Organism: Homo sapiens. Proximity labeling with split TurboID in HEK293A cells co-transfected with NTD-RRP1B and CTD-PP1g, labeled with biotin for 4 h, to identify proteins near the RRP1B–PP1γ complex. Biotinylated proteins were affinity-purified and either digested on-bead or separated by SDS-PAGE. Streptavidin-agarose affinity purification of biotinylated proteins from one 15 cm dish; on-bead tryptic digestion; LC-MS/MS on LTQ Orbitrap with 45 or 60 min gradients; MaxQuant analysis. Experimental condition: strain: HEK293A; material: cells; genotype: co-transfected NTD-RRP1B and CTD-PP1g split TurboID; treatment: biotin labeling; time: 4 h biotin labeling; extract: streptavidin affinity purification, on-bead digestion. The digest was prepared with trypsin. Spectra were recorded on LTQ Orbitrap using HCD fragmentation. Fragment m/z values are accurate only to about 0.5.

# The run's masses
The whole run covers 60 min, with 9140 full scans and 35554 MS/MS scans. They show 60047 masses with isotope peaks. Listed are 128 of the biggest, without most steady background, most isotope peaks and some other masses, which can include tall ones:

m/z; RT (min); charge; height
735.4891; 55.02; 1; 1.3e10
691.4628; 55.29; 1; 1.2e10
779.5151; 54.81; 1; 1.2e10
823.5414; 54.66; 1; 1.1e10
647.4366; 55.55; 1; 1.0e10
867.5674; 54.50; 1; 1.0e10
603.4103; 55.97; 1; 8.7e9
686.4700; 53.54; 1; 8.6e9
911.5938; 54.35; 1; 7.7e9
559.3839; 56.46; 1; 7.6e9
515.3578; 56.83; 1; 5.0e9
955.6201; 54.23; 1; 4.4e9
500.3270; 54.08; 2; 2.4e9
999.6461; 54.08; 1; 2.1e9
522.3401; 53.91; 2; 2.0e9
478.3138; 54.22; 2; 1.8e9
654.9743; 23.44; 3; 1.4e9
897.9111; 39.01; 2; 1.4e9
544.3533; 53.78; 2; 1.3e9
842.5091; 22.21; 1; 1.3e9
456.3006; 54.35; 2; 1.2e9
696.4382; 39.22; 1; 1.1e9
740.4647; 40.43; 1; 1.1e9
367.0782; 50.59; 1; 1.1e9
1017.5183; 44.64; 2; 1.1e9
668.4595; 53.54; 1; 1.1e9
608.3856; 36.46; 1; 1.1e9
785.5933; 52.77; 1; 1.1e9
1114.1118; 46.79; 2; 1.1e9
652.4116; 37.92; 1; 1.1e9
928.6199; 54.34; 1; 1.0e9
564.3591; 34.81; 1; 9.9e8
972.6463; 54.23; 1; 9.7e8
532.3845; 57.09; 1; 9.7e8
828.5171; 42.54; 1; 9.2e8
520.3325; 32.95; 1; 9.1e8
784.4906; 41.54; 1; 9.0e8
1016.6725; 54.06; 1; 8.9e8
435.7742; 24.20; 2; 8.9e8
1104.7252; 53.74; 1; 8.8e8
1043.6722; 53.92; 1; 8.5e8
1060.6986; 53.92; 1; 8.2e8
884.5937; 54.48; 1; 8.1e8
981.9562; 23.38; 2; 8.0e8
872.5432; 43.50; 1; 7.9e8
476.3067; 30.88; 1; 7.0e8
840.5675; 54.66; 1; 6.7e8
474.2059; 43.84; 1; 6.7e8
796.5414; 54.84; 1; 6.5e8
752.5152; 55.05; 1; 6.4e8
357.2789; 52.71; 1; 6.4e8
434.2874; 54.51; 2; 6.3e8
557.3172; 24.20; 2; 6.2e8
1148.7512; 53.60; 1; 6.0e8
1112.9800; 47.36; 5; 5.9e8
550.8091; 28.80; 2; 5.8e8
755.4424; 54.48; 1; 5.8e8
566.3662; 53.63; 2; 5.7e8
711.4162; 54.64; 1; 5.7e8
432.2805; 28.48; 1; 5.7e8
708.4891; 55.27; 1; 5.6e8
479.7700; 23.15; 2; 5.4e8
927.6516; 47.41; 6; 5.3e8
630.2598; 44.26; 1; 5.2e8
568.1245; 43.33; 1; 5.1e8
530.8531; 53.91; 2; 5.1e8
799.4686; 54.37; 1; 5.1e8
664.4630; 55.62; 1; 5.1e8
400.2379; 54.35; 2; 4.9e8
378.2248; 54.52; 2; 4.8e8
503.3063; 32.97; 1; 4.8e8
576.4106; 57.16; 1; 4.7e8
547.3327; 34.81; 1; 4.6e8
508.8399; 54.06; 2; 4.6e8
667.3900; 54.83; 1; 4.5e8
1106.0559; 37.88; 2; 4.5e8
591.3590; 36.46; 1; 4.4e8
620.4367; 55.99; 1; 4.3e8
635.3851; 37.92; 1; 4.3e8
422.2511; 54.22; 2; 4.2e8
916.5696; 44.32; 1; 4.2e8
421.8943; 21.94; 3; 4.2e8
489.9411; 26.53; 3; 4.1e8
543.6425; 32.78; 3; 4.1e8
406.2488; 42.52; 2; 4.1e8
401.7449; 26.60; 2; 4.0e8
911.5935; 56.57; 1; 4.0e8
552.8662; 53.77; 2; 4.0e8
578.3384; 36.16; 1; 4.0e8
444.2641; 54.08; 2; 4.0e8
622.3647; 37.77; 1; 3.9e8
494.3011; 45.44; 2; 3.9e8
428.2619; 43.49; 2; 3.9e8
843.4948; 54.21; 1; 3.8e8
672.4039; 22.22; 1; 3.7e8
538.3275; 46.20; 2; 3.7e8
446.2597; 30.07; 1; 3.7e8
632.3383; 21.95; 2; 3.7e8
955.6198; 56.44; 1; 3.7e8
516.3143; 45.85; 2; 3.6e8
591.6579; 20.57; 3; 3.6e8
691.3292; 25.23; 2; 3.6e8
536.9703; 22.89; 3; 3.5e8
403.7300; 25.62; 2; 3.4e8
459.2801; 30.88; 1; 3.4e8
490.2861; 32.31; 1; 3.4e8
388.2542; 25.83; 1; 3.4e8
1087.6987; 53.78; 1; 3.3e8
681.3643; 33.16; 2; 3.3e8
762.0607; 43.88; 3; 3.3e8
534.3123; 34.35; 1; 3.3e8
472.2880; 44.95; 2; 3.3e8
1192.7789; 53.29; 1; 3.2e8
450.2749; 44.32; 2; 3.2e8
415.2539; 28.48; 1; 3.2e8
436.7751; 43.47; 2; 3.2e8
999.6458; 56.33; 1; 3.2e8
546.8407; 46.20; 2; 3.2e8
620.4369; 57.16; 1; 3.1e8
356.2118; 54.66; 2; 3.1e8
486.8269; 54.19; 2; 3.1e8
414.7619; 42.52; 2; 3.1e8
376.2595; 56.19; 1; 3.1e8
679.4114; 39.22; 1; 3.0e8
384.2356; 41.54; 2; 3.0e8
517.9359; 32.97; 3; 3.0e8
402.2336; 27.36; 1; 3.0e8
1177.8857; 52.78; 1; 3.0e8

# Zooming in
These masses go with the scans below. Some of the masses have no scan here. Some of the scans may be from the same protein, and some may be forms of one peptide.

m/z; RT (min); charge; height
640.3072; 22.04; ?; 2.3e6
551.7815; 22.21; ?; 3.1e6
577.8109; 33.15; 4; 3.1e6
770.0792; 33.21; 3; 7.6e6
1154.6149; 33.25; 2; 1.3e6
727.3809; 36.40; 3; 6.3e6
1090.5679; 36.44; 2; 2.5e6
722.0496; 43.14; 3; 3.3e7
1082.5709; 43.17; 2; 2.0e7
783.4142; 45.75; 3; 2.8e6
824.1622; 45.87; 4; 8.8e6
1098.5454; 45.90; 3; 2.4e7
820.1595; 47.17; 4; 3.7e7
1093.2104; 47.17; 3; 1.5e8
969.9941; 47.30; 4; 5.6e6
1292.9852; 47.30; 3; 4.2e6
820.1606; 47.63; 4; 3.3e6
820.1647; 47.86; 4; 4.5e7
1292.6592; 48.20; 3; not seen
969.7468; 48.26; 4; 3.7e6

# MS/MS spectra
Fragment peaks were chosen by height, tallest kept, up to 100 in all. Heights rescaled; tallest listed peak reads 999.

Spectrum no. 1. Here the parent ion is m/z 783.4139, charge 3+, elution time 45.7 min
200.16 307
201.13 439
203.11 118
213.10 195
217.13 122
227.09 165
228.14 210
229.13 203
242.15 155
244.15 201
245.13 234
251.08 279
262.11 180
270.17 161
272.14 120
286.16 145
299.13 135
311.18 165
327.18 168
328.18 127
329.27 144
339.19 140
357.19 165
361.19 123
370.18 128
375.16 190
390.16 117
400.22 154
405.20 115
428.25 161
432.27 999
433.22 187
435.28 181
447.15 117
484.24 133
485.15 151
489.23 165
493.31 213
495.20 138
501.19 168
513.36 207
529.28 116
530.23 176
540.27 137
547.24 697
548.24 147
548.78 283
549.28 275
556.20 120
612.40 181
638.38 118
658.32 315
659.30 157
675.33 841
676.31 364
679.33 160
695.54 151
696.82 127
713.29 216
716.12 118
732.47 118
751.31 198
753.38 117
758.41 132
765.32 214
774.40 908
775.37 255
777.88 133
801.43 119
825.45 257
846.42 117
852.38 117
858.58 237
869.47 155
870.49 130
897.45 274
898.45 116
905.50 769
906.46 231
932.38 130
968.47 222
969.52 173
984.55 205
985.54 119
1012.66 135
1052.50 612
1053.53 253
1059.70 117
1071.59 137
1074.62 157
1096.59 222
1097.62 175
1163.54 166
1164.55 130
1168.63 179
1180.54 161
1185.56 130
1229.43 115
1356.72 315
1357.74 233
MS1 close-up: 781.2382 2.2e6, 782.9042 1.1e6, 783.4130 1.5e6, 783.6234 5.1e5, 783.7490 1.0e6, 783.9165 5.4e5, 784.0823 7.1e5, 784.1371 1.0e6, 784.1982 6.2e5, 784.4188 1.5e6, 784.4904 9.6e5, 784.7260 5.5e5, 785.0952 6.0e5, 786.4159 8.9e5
Marked peaks: 201.13: b2; 244.15: y2-H2O; 245.13: y2-NH3; 262.11: y2; 270.17: a3; 375.16: y3; 432.27: y4; 433.22: y4 isotope; 435.28: b9++; 529.28: y5-H2O; 530.23: y5-NH3; 547.24: y5; 548.24: y5 isotope; 549.28: b11++; 658.32: y6-NH3; 659.30: y6-NH3 isotope; 675.33: y6; 676.31: y6 isotope; 774.40: y7; 775.37: y7 isotope; 869.47: b9; 905.50: y8; 906.46: y8 isotope; 984.55: b10; 985.54: b10 isotope; 1052.50: y9; 1053.53: y9 isotope; 1074.62: y20++; 1163.54: y10-NH3; 1164.55: y10-NH3 isotope; 1168.63: b12; 1180.54: y10
Peptide: VTPSSKIVGDLAQFMVQN[+0.9840]GLSR
Match probability: 0.95

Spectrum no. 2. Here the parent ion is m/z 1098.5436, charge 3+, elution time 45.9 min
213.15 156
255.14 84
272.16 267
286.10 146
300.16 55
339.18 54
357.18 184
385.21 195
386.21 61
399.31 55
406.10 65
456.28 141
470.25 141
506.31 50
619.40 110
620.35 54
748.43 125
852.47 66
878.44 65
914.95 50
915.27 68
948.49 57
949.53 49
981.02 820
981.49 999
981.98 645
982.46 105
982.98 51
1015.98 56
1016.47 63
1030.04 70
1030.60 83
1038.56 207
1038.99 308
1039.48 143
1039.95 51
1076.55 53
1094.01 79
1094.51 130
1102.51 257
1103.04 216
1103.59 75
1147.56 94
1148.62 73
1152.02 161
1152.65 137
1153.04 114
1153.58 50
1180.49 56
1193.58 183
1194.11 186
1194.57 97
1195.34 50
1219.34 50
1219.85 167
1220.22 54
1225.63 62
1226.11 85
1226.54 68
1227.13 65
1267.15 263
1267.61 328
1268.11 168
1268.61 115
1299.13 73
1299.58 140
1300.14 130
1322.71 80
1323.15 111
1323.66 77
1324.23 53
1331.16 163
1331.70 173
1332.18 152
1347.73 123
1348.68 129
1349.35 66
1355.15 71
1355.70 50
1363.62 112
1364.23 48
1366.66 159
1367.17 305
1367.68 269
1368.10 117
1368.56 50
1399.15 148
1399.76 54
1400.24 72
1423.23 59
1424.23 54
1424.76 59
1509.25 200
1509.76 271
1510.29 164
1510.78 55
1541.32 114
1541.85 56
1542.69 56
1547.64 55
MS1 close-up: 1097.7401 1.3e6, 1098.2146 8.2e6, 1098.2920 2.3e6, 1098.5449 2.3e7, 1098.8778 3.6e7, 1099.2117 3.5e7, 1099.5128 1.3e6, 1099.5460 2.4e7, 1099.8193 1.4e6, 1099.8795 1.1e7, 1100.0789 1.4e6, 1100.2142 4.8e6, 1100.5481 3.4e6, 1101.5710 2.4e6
Marked peaks: 213.15: b2; 255.14: y2-NH3; 272.16: y2; 357.18: a4; 385.21: b4; 386.21: b4 isotope; 470.25: a5; 506.31: y4; 619.40: y5; 620.35: y5 isotope; 748.43: y6; 852.47: y15++; 948.49: y8; 981.02: y18++; 1038.99: y19++; 1076.55: y9; 1102.51: y20++; 1147.56: y10; 1148.62: y10 isotope; 1152.02: y21++; 1225.63: y22++; 1299.58: y23++; 1347.73: y12; 1348.68: y12 isotope; 1363.62: y24++; 1399.15: y25++; 1541.32: y28++; 1547.64: y14
Peptide: IVGDLAQFM[+15.9949]VQN[+0.9840]GLSRAEAEAQAEELSFPR
Match probability: 0.90

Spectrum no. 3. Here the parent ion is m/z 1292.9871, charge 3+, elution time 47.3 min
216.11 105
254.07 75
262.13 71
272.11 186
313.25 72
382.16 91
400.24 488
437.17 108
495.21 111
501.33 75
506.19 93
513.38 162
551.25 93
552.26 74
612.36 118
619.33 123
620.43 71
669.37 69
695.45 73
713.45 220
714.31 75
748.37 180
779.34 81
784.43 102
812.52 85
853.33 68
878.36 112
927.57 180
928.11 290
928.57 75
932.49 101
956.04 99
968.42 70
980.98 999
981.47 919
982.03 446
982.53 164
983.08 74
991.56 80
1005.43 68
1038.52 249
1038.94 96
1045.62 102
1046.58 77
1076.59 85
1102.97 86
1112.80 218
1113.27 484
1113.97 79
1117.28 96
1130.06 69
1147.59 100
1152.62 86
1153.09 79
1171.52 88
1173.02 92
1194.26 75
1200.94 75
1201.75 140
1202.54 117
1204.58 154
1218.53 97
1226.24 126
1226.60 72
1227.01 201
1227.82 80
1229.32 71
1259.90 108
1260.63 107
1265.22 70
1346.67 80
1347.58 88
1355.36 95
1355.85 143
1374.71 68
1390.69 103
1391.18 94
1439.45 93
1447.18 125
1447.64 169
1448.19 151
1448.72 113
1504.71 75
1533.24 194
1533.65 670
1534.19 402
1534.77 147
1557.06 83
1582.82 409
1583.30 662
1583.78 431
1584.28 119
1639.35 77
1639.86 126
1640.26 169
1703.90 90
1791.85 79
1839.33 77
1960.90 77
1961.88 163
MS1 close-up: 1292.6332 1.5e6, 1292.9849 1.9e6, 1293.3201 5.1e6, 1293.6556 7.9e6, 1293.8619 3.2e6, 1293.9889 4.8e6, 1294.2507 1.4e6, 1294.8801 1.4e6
Against scan 2, this peptide measures about 583.33 Da heavier. Recurring here: that scan's y5, y6, y9, y10, y12, y18++, y19++ and y20++.
Marked peaks: 272.11: y2; 506.19: y4; 619.33: y5; 695.45: b7-H2O; 713.45: b7; 714.31: b7 isotope; 748.37: y6; 784.43: a8; 812.52: b8; 927.57: y25+++; 980.98: y18++; 1038.52: y19++; 1076.59: y9; 1102.97: y20++; 1147.59: y10; 1194.26: y33+++; 1200.94: b23++; 1226.60: y34+++; 1347.58: y12; 1355.36: y24++; 1390.69: y25++; 1447.64: y26++; 1504.71: y27++; 1533.65: y28++; 1582.82: y29++; 1639.35: y30++; 1703.90: y15; 1839.33: y34++; 1960.90: y18
Peptide: VTPSSKIVGDLAQFMVQN[+0.9840]GLSRAEAEAQAEELSFPR
Match probability: 0.95

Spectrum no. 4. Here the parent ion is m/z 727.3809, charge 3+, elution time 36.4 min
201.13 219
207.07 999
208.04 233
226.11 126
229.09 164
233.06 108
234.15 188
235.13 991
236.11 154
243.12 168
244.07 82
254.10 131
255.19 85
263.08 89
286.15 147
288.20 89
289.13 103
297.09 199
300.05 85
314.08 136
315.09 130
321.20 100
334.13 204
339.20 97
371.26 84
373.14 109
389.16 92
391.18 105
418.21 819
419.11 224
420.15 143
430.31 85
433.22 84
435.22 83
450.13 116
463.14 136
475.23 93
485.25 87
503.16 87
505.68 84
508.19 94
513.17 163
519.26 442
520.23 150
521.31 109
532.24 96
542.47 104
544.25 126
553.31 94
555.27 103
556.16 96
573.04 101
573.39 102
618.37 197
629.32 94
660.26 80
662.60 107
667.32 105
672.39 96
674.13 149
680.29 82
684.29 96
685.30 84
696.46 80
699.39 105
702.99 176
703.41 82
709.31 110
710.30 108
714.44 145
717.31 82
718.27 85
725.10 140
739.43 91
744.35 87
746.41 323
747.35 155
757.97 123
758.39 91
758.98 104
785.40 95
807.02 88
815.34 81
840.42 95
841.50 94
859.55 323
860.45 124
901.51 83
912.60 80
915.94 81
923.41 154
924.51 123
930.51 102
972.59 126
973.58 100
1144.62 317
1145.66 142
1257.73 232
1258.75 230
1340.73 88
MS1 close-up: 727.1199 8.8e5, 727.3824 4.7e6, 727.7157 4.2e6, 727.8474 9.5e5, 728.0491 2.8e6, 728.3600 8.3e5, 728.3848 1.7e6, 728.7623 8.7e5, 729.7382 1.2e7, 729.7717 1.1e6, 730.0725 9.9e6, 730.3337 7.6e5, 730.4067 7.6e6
Marked peaks: 207.07: a2; 234.15: y2; 235.13: b2; 321.20: y3; 334.13: b3; 418.21: y4; 419.11: y4 isotope; 435.22: a4; 463.14: b4; 519.26: y5; 520.23: y5 isotope; 573.04: y11++; 618.37: y6; 629.32: y12++; 702.99: y13++; 746.41: y7; 747.35: y7 isotope; 859.55: y8; 860.45: y8 isotope; 923.41: b8; 930.51: b17++; 972.59: y9; 1144.62: y11; 1145.66: y11 isotope; 1257.73: y12; 1258.75: y12 isotope
Peptide: AYVEANQM[+15.9949]LGDLIKVTPSSK
Match probability: 0.99

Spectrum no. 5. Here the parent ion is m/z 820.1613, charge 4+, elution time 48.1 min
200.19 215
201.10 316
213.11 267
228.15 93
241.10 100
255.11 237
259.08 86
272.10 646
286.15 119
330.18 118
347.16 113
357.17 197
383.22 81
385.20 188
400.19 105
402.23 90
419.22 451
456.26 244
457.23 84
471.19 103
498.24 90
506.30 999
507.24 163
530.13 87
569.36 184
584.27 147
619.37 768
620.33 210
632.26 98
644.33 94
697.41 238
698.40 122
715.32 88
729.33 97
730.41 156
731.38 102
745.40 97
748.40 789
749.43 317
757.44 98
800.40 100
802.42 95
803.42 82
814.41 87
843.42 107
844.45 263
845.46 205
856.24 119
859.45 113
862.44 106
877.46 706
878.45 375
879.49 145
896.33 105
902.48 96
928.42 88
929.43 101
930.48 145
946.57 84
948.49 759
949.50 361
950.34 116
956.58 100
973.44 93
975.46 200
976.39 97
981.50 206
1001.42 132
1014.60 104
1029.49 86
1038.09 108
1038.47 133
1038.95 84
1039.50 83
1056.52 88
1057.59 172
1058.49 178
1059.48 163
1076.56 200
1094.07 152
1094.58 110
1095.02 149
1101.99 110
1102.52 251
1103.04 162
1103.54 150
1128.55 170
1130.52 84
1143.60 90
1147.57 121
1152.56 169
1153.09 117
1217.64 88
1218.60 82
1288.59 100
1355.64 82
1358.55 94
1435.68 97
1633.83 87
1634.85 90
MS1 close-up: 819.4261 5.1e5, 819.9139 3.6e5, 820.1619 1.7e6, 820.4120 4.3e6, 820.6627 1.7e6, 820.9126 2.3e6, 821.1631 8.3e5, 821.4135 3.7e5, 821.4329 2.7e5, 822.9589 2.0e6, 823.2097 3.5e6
Relative to scan 2, this peptide measures about 15.99 Da lighter. The peaks in common include scan 2's y2, y4, y5, y6, y8, y9, y10 and y20++. Moved by the same mass, divided by the ion's charge: that scan's y22++ to 1217.64, y24++ to 1355.64.
Marked peaks: 213.11: b2; 255.11: y2-NH3; 272.10: y2; 357.17: a4; 385.20: b4; 402.23: y3-NH3; 419.22: y3; 498.24: b5; 506.30: y4; 507.24: y4 isotope; 569.36: b6; 619.37: y5; 620.33: y5 isotope; 697.41: b7; 698.40: b7 isotope; 730.41: y6-H2O; 748.40: y6; 749.43: y6 isotope; 844.45: b8; 859.45: y7-H2O; 877.46: y7; 878.45: y7 isotope; 930.48: y8-H2O; 948.49: y8; 949.50: y8 isotope; 975.46: b9; 976.39: b9 isotope; 1001.42: b19++; 1038.47: y19++; 1056.52: b10-H2O; 1058.49: y9-H2O; 1076.56: y9; 1102.52: y20++; 1130.52: y10-NH3; 1147.57: y10; 1152.56: y21++; 1217.64: y22++; 1355.64: y24++
Peptide: IVGDLAQFMVQN[+0.9840]GLSRAEAEAQAEELSFPR
Match probability: 0.75
Could also be: IVGDLAQFMVQNGLSR[+0.9840]AEAEAQAEELSFPR (prob. 0.10)
Same sequence; the site is what is uncertain.

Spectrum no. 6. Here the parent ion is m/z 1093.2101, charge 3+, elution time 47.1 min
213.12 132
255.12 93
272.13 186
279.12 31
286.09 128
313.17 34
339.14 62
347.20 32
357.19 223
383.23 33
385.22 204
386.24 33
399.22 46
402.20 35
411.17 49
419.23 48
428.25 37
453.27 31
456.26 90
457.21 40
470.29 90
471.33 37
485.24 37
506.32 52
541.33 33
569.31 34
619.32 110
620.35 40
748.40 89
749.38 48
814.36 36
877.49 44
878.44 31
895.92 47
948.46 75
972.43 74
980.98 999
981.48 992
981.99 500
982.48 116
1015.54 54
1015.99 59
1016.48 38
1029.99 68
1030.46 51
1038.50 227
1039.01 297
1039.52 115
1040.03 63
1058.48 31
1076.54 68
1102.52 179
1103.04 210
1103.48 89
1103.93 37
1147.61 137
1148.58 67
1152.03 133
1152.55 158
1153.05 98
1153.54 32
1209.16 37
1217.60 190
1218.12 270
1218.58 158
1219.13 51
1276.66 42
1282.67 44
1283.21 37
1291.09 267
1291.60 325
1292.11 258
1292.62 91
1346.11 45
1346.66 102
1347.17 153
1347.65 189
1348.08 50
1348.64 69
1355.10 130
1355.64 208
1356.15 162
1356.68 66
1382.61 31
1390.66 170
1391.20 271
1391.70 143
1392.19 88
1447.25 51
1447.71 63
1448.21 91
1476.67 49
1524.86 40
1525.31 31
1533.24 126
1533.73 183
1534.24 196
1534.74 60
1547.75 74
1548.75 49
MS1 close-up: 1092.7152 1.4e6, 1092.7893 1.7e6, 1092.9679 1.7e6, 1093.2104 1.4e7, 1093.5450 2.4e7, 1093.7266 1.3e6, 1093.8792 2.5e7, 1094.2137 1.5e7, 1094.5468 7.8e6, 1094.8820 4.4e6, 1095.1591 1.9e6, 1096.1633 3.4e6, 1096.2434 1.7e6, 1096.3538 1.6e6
Against scan 2, this peptide measures about 16.00 Da lighter. The peaks in common include that scan's y8, y9, y10, y12, y14, y18++, y19++ and y20++. Shifted by that mass, divided by the ion's charge: that scan's y22++ to 1217.60, y23++ to 1291.60, y24++ to 1355.64, y25++ to 1390.66, y28++ to 1533.73.
Marked peaks: 213.12: b2; 255.12: y2-NH3; 272.13: y2; 357.19: a4; 385.22: b4; 386.24: b4 isotope; 402.20: y3-NH3; 419.23: y3; 470.29: a5; 506.32: y4; 569.31: b6; 619.32: y5; 620.35: y5 isotope; 748.40: y6; 749.38: y6 isotope; 877.49: y7; 878.44: y7 isotope; 895.92: y16++; 948.46: y8; 980.98: y18++; 1038.50: y19++; 1058.48: y9-H2O; 1076.54: y9; 1102.52: y20++; 1147.61: y10; 1148.58: y10 isotope; 1152.55: y21++; 1217.60: y22++; 1276.66: y11; 1291.60: y23++; 1347.65: y12; 1355.64: y24++; 1390.66: y25++; 1447.25: y26++; 1476.67: y13; 1533.73: y28++; 1547.75: y14; 1548.75: y14 isotope
Peptide: IVGDLAQFMVQN[+0.9840]GLSRAEAEAQAEELSFPR
Match probability: 0.98

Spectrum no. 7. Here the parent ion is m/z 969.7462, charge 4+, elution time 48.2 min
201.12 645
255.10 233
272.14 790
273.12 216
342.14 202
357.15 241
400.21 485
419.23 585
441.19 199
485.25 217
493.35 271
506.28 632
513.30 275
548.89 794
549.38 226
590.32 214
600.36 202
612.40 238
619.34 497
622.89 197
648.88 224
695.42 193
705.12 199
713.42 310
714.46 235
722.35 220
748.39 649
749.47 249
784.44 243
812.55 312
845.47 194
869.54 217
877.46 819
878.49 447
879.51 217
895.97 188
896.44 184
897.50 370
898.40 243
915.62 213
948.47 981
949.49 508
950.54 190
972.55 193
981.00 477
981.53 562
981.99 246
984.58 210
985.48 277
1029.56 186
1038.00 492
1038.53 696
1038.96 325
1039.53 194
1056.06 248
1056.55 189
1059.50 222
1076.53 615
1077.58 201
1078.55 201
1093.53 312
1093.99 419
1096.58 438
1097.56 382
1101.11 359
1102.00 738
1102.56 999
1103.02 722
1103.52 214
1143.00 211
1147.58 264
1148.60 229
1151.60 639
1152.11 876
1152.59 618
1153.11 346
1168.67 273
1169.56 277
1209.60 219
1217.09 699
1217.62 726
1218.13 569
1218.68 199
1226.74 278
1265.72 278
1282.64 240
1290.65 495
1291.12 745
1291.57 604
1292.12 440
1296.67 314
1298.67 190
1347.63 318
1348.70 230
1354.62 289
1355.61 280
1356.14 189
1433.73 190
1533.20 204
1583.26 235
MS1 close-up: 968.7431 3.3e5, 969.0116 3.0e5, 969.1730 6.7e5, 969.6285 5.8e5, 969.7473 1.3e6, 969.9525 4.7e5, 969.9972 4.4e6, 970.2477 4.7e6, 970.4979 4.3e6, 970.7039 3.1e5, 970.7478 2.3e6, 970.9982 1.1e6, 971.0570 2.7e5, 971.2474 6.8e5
Against scan 3, the neutral mass is about 0.98 Da lighter. Recurring here: that scan's y4, y5, y6, y9, y10, y12, y18++ and y28++.
Marked peaks: 201.12: b2; 255.10: y2-NH3; 272.14: y2; 357.15: b7++ or a4; 419.23: y3; 506.28: y4; 549.38: b11++; 600.36: b6; 619.34: y5; 648.88: b13++; 695.42: b7-H2O; 713.42: b7; 722.35: b14++; 748.39: y6; 749.47: y6 isotope; 784.44: a8; 812.55: b8; 869.54: b9; 877.46: y7; 878.49: y7 isotope; 895.97: y16++; 948.47: y8; 949.49: y8 isotope; 981.00: y18++; 984.58: b10; 1038.00: y19++; 1059.50: y9-NH3; 1076.53: y9; 1077.58: y9 isotope; 1102.00: y20++; 1147.58: y10; 1148.60: y10 isotope; 1151.60: y21++; 1168.67: b12; 1217.09: y22++; 1291.12: y23++; 1296.67: b13; 1347.63: y12; 1348.70: y12 isotope; 1354.62: y24++; 1356.14: b26-H2O++; 1533.20: y28++
Peptide: VTPSSKIVGDLAQFMVQNGLSRAEAEAQAEELSFPR
Match probability: 0.99

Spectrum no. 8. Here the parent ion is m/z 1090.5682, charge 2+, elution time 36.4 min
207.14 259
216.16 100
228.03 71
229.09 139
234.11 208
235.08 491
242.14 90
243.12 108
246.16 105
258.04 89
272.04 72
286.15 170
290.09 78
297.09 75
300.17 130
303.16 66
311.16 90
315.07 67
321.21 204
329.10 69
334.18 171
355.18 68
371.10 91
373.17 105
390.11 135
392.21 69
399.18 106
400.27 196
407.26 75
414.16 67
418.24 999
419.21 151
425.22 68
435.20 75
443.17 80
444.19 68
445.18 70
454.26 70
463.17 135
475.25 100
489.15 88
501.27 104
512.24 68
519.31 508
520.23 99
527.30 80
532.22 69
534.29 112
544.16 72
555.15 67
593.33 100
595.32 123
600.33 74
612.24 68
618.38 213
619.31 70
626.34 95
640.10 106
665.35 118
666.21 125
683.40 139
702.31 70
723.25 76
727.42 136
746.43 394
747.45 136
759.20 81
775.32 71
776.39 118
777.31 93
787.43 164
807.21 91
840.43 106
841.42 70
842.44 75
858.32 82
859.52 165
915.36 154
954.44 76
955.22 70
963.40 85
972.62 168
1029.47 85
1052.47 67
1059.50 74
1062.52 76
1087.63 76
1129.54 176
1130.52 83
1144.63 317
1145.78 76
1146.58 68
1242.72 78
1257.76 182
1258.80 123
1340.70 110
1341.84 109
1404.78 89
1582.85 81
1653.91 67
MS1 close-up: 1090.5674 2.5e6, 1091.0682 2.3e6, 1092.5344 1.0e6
Same neutral mass as scan 4, at another charge and at about the same time. The peaks in common include that scan's y4, y5, y6, y7, y8, y9, y11 and y12.
Marked peaks: 207.14: a2; 216.16: y2-H2O; 234.11: y2; 235.08: b2; 303.16: y3-H2O; 321.21: y3; 334.18: b3; 400.27: y4-H2O; 418.24: y4; 419.21: y4 isotope; 435.20: a4; 445.18: b4-H2O; 463.17: b4; 501.27: y5-H2O; 519.31: y5; 520.23: y5 isotope; 534.29: b5; 600.33: y6-H2O; 618.38: y6; 619.31: y6 isotope; 746.43: y7; 747.45: y7 isotope; 776.39: b7; 842.44: y8-NH3; 859.52: y8; 972.62: y9; 1087.63: y10; 1144.63: y11; 1145.78: y11 isotope; 1257.76: y12; 1258.80: y12 isotope; 1404.78: y13
Peptide: AYVEANQM[+15.9949]LGDLIKVTPSSK
Match probability: 0.99

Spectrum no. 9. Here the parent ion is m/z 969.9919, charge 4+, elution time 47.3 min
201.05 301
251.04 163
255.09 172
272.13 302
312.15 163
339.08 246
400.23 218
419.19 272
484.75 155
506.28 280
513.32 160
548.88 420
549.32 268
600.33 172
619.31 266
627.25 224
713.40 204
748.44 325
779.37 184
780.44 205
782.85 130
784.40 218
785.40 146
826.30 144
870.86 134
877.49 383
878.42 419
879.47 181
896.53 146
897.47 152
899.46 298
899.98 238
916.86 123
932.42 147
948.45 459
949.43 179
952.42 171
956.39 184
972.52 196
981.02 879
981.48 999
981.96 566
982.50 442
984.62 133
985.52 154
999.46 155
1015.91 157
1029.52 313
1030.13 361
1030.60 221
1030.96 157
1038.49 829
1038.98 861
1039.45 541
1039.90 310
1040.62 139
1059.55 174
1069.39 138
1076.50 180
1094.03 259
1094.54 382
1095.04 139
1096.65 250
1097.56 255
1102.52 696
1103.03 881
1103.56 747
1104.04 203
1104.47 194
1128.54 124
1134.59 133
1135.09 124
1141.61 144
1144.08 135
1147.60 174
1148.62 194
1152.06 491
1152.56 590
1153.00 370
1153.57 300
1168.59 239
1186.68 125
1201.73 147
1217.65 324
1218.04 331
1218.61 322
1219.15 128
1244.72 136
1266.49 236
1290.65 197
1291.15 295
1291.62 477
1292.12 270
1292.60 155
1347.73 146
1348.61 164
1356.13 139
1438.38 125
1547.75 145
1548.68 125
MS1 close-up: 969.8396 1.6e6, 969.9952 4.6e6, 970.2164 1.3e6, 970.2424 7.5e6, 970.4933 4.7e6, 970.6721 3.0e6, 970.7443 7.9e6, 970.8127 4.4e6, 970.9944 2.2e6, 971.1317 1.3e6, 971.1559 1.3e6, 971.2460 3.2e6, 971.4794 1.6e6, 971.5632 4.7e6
Same neutral mass as scan 3, at another charge and at about the same time. The peaks in common include scan 3's y4, y5, y6, y9, y10, y12, y19++ and y20++.
Marked peaks: 201.05: b2; 255.09: y2-NH3; 272.13: y2; 419.19: y3; 506.28: y4; 549.32: b11++; 600.33: b6; 619.31: y5; 713.40: b7; 748.44: y6; 877.49: y7; 948.45: y8; 949.43: y8 isotope; 981.48: y18++; 984.62: b10; 1038.98: y19++; 1059.55: y9-NH3; 1076.50: y9; 1097.56: b11; 1103.03: y20++; 1147.60: y10; 1152.56: y21++; 1168.59: b12; 1218.04: y22++; 1291.62: y23++; 1347.73: y12; 1547.75: y14; 1548.68: y14 isotope
Peptide: VTPSSKIVGDLAQFMVQN[+0.9840]GLSRAEAEAQAEELSFPR
Match probability: 0.95

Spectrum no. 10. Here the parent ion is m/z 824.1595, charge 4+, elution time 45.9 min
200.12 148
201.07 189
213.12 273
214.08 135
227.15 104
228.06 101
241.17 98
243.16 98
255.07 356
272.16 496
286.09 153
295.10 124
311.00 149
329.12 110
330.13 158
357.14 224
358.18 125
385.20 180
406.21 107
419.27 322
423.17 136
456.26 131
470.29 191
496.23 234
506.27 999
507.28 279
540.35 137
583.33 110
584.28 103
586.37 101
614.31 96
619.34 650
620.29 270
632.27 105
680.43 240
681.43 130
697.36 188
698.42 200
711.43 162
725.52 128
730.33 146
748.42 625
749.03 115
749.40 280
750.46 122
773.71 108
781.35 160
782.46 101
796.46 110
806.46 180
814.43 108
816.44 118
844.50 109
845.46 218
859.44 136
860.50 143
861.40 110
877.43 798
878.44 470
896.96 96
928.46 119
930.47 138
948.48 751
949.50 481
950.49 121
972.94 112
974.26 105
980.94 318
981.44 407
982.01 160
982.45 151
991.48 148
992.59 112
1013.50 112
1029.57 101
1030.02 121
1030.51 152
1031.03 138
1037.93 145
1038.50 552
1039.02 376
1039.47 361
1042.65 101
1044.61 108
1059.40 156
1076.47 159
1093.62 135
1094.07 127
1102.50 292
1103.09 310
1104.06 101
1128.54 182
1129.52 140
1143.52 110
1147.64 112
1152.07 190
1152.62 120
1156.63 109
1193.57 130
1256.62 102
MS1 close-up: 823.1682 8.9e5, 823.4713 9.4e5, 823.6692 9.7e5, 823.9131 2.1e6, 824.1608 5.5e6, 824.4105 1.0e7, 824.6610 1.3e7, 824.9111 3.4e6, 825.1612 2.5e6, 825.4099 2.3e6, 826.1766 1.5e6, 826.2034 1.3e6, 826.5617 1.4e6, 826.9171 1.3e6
Same neutral mass as scan 2, in a different charge state and at about the same time. The peaks in common include scan 2's y6, y8, y9, y10, y18++, y19++, y20++ and y21++.
Marked peaks: 213.12: b2; 272.16: y2; 385.20: b4; 419.27: y3; 470.29: a5; 506.27: y4; 507.28: y4 isotope; 619.34: y5; 620.29: y5 isotope; 697.36: b7; 748.42: y6; 816.44: a8; 844.50: b8; 859.44: y7-H2O; 877.43: y7; 878.44: y7 isotope; 930.47: y8-H2O; 948.48: y8; 949.50: y8 isotope; 974.26: b18++; 981.44: y18++; 991.48: b9; 992.59: b9 isotope; 1038.50: y19++; 1076.47: y9; 1102.50: y20++; 1147.64: y10; 1152.07: y21++
Peptide: IVGDLAQFM[+15.9949]VQN[+0.9840]GLSRAEAEAQAEELSFPR
Match probability: 0.85

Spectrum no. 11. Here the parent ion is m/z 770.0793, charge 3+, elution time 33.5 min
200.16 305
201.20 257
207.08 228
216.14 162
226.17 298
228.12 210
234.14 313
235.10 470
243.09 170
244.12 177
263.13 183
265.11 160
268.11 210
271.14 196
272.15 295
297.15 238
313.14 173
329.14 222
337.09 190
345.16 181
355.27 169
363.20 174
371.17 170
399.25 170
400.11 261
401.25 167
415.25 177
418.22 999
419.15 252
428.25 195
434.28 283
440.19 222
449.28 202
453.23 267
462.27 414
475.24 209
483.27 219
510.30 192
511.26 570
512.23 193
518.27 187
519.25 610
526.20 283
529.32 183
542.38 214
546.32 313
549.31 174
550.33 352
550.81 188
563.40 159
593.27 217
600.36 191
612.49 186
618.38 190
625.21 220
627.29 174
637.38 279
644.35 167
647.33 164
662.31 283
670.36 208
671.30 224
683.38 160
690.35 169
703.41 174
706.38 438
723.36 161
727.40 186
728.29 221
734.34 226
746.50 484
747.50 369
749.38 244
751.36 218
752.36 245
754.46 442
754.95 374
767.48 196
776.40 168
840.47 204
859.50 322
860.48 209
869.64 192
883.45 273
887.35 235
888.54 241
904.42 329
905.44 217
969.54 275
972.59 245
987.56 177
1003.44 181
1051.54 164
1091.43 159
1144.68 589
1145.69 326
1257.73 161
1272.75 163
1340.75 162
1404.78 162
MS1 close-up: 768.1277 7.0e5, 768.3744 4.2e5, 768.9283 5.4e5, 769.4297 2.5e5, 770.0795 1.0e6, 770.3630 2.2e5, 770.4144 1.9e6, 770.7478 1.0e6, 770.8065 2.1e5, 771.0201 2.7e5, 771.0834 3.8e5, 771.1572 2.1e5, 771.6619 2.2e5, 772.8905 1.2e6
Relative to scan 8, the neutral mass is about 128.09 Da heavier. The peaks in common include scan 8's y5, y6, y7, y8, y9, y11, y12 and y13. Shifted by that mass: that scan's b2 to 363.20 (b3 here), b3 to 462.27 (b4 here), b5 to 662.31 (b6 here), b7 to 904.42 (b8 here).
Marked peaks: 200.16: b2; 216.14: y2-H2O; 234.14: y2; 345.16: b3-H2O; 363.20: b3; 418.22: y4; 419.15: y4 isotope; 434.28: a4; 462.27: b4; 519.25: y5; 526.20: b9++; 600.36: y6-H2O; 618.38: y6; 644.35: b6-H2O; 662.31: b6; 746.50: y7; 776.40: b7; 859.50: y8; 860.48: y8 isotope; 904.42: b8; 905.44: b8 isotope; 972.59: y9; 1051.54: b9; 1144.68: y11; 1145.69: y11 isotope; 1257.73: y12; 1404.78: y13
Peptide: KAYVEANQM[+15.9949]LGDLIKVTPSSK
Match probability: 0.99

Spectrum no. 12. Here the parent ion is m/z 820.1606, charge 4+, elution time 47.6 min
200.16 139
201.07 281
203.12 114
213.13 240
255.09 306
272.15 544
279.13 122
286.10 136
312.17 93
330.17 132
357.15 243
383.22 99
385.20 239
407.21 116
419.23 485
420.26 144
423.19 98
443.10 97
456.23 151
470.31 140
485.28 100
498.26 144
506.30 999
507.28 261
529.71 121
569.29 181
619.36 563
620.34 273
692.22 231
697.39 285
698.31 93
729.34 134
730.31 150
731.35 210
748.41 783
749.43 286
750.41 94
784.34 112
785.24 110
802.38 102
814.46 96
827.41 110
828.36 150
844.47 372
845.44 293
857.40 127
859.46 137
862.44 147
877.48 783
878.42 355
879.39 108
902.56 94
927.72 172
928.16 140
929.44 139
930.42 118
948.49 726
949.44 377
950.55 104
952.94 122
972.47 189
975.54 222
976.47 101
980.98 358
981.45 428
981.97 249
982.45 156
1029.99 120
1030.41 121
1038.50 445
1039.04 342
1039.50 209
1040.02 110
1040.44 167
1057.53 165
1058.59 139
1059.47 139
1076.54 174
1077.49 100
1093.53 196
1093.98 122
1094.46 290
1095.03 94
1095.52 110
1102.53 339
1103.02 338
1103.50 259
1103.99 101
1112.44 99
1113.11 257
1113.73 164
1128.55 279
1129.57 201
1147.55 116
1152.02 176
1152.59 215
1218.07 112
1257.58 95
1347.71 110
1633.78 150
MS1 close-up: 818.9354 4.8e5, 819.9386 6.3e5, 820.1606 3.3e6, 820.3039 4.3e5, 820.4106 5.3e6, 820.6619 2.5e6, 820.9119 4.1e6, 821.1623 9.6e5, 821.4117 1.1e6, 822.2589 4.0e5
Same neutral mass as scan 6, at another charge. Shared peaks include that scan's y8, y9, y10, y12, y18++, y19++, y20++ and y22++.
Marked peaks: 213.13: b2; 272.15: y2; 385.20: b4; 419.23: y3; 420.26: y3 isotope; 470.31: a5; 498.26: b5; 506.30: y4; 507.28: y4 isotope; 569.29: b6; 619.36: y5; 620.34: y5 isotope; 697.39: b7; 698.31: b7 isotope; 731.35: y6-NH3; 748.41: y6; 749.43: y6 isotope; 827.41: b8-NH3; 844.47: b8; 859.46: y7-H2O; 877.48: y7; 878.42: y7 isotope; 948.49: y8; 949.44: y8 isotope; 952.94: y17++; 975.54: b9; 976.47: b9 isotope; 981.45: y18++; 1038.50: y19++; 1076.54: y9; 1077.49: y9 isotope; 1102.53: y20++; 1147.55: y10; 1152.02: y21++; 1218.07: y22++; 1347.71: y12
Peptide: IVGDLAQFMVQN[+0.9840]GLSRAEAEAQAEELSFPR
Match probability: 0.95

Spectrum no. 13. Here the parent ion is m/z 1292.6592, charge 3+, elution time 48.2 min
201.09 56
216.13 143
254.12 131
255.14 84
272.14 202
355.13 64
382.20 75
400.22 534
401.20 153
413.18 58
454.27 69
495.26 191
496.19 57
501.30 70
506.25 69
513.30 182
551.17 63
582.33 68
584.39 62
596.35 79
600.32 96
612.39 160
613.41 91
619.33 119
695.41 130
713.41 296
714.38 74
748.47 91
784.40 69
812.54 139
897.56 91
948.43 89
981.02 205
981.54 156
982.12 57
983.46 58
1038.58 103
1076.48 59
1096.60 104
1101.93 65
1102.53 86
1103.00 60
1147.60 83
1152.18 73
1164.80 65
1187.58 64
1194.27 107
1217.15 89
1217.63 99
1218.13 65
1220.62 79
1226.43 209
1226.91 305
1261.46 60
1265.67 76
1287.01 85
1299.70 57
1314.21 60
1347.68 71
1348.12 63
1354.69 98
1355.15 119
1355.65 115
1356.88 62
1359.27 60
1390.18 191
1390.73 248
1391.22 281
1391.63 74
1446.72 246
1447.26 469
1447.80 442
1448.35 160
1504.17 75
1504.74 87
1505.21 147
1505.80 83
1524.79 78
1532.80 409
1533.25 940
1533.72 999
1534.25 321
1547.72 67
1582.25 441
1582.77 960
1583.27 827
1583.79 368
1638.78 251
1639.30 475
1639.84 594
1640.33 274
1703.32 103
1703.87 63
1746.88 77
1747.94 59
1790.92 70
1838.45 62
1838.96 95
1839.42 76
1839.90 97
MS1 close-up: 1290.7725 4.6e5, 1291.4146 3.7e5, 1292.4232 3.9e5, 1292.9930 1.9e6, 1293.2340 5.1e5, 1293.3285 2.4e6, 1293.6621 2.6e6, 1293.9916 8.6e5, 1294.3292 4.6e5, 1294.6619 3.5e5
The same neutral mass as scan 7, in a different charge state and at about the same time. The peaks in common include scan 7's y6, y8, y9, y10, y12, y18++, y22++ and y28++.
Marked peaks: 201.09: b2; 254.12: y2-H2O or y4++; 272.14: y2; 454.27: b5-H2O; 506.25: y4; 582.33: b6-H2O; 600.32: b6; 619.33: y5; 695.41: b7-H2O; 713.41: b7; 714.38: b7 isotope; 748.47: y6; 812.54: b8; 948.43: y8; 981.02: y18++; 1076.48: y9; 1102.53: y20++; 1147.60: y10; 1217.15: y22++; 1287.01: prec-H2O+++; 1347.68: y12; 1355.15: y24++; 1390.18: y25++; 1446.72: y26++; 1504.17: y27++; 1532.80: y28++; 1547.72: y14; 1582.77: y29++; 1639.30: y30++; 1703.32: y31++; 1703.87: y15; 1790.92: y16; 1838.45: y34++
Peptide: VTPSSKIVGDLAQFMVQNGLSRAEAEAQAEELSFPR
Match probability: 0.99

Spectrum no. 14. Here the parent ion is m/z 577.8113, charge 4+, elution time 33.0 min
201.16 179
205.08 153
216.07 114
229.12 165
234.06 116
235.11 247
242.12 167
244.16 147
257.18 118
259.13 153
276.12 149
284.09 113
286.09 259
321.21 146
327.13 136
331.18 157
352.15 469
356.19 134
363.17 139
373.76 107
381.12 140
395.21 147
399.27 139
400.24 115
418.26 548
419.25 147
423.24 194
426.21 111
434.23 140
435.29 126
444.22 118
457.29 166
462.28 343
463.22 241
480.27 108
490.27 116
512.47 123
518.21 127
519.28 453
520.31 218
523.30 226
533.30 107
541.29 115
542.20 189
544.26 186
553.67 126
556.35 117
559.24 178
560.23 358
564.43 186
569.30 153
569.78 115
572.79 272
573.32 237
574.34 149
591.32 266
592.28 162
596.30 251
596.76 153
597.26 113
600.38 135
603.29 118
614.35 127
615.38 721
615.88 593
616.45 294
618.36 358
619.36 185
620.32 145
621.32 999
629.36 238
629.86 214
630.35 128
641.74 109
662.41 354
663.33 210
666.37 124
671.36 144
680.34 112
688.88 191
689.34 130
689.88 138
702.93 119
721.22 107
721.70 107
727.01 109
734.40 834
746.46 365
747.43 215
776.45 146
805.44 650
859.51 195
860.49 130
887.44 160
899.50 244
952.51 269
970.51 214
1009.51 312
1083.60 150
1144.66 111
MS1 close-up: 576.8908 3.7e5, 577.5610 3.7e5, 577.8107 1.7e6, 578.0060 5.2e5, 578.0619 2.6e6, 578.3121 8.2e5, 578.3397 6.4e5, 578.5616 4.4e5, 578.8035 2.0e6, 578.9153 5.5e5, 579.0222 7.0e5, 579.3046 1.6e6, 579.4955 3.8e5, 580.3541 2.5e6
The same neutral mass as scan 11, at another charge and at about the same time. Recurring here: scan 11's b7, y2, y4, y5, y6, y7, y8 and y11.
Marked peaks: 234.06: y2; 321.21: y3; 363.17: b3; 418.26: y4; 419.25: y4 isotope; 462.28: b4; 519.28: y5; 572.79: y11++; 591.32: b5; 600.38: y6-H2O; 618.36: y6; 619.36: y6 isotope; 629.36: y12++; 662.41: b6; 702.93: y13++; 746.46: y7; 747.43: y7 isotope; 776.45: b7; 859.51: y8; 860.49: y8 isotope; 887.44: b8-NH3; 1144.66: y11
Peptide: KAYVEANQM[+15.9949]LGDLIKVTPSSK
Match probability: 0.99

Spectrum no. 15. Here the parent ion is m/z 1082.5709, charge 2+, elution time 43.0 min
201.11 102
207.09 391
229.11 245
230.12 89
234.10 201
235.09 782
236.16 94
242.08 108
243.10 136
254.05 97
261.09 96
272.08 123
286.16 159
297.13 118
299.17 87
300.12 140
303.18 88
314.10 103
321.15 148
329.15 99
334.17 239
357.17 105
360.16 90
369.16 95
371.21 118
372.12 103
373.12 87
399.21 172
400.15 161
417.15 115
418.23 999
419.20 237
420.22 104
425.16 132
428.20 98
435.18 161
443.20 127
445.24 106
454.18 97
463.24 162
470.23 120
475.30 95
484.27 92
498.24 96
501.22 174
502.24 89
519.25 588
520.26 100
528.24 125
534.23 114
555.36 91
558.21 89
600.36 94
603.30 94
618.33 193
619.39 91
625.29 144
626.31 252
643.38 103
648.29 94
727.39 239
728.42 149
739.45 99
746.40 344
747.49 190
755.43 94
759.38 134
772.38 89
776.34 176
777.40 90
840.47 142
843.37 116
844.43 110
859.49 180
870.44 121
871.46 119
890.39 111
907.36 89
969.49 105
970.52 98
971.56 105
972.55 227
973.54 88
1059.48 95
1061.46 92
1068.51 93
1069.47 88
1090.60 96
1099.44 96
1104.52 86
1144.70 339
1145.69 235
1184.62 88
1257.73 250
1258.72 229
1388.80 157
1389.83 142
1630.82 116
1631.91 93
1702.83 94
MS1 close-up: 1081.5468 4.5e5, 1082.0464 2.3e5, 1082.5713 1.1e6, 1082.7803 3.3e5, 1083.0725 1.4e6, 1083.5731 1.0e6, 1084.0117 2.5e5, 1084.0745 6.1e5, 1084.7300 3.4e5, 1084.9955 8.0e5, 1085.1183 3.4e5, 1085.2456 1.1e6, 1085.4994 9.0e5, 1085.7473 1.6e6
Against scan 4, the neutral mass is about 15.99 Da lighter. Shared peaks include scan 4's y4, y5, y6, y7, y8, y9, y11 and y12. Shifted by that mass: scan 4's b8 to 907.36.
Marked peaks: 207.09: a2; 234.10: y2; 235.09: b2; 303.18: y3-H2O; 321.15: y3; 334.17: b3; 418.23: y4; 419.20: y4 isotope; 435.18: a4; 445.24: b4-H2O; 463.24: b4; 501.22: y5-H2O; 519.25: y5; 520.26: y5 isotope; 534.23: b5; 600.36: y6-H2O; 618.33: y6; 619.39: y6 isotope; 648.29: b6; 746.40: y7; 747.49: y7 isotope; 759.38: b7-NH3 or y14++; 776.34: b7; 777.40: b7 isotope; 859.49: y8; 890.39: b8-NH3; 907.36: b8; 972.55: y9; 973.54: y9 isotope; 1059.48: b10-H2O; 1144.70: y11; 1145.69: y11 isotope; 1257.73: y12; 1258.72: y12 isotope; 1388.80: y13; 1389.83: y13 isotope; 1630.82: y15; 1631.91: y15 isotope
Peptide: AYVEANQMLGDLIKVTPSSK
Match probability: 0.99

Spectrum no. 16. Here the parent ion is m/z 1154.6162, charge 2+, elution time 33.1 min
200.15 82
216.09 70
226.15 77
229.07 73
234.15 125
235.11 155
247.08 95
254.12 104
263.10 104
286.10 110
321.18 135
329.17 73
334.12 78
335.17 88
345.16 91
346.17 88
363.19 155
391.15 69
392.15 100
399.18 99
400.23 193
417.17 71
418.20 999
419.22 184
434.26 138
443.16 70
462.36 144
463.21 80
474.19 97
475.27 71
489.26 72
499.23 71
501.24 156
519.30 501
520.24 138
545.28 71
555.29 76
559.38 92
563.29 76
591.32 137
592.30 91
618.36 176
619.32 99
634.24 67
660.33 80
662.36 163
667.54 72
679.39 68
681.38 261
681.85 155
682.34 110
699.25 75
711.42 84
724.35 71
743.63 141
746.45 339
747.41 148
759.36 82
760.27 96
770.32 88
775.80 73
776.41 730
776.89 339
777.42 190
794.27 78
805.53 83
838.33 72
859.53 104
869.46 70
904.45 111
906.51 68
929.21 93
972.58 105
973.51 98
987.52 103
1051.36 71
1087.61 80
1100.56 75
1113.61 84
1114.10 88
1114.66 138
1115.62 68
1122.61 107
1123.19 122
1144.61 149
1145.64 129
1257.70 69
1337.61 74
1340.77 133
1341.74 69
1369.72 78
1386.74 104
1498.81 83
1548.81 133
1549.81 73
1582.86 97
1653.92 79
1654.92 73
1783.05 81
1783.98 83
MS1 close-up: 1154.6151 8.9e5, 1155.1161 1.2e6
Same neutral mass as scan 14, at another charge and at about the same time. Recurring here: scan 14's y2, y3, y4, y5, y6, y7, y8 and y11.
Marked peaks: 200.15: b2; 216.09: y2-H2O; 234.15: y2; 321.18: y3; 335.17: a3; 345.16: b3-H2O; 363.19: b3; 400.23: y4-H2O; 418.20: y4; 419.22: y4 isotope; 434.26: a4; 462.36: b4; 501.24: y5-H2O; 519.30: y5; 520.24: y5 isotope; 563.29: a5; 591.32: b5; 618.36: y6; 634.24: a6; 662.36: b6; 746.45: y7; 747.41: y7 isotope; 759.36: b7-NH3; 776.41: b7; 859.53: y8; 904.45: b8; 972.58: y9; 1051.36: b9; 1087.61: y10; 1144.61: y11; 1257.70: y12; 1386.74: y13-H2O
Peptide: KAYVEANQM[+15.9949]LGDLIKVTPSSK
Match probability: 0.99

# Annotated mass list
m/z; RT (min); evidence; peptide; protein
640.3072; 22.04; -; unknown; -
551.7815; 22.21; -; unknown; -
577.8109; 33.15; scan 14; KAYVEANQM[+15.9949]LGDLIKVTPSSK; PC
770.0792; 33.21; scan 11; KAYVEANQM[+15.9949]LGDLIKVTPSSK; PC
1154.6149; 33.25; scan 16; KAYVEANQM[+15.9949]LGDLIKVTPSSK; PC
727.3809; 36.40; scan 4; AYVEANQM[+15.9949]LGDLIKVTPSSK; PC
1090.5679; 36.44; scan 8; AYVEANQM[+15.9949]LGDLIKVTPSSK; PC
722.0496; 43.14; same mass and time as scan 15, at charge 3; AYVEANQMLGDLIKVTPSSK; PC
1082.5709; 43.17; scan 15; AYVEANQMLGDLIKVTPSSK; PC
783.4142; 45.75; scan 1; VTPSSKIVGDLAQFMVQN[+0.9840]GLSR; PC
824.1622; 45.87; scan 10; IVGDLAQFM[+15.9949]VQN[+0.9840]GLSRAEAEAQAEELSFPR; PC
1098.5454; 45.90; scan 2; IVGDLAQFM[+15.9949]VQN[+0.9840]GLSRAEAEAQAEELSFPR; PC
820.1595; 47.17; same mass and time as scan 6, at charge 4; IVGDLAQFMVQN[+0.9840]GLSRAEAEAQAEELSFPR; PC
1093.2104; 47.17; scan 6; IVGDLAQFMVQN[+0.9840]GLSRAEAEAQAEELSFPR; PC
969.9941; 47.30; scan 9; VTPSSKIVGDLAQFMVQN[+0.9840]GLSRAEAEAQAEELSFPR; PC
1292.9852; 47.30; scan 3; VTPSSKIVGDLAQFMVQN[+0.9840]GLSRAEAEAQAEELSFPR; PC
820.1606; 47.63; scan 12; IVGDLAQFMVQN[+0.9840]GLSRAEAEAQAEELSFPR; PC
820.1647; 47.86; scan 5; IVGDLAQFMVQN[+0.9840]GLSRAEAEAQAEELSFPR (site uncertain); PC
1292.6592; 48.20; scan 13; VTPSSKIVGDLAQFMVQNGLSRAEAEAQAEELSFPR; PC
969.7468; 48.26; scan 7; VTPSSKIVGDLAQFMVQNGLSRAEAEAQAEELSFPR; PC

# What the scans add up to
- Scans 1, 2, 3, 4, 5, 6, 7, 8, 9, 10, 11, 12, 13, 14, 15 and 16: 5 peptides of Pyruvate carboxylase, mitochondrial (PC, P11498). These scans cover residues 892-942 of its 1178 residues.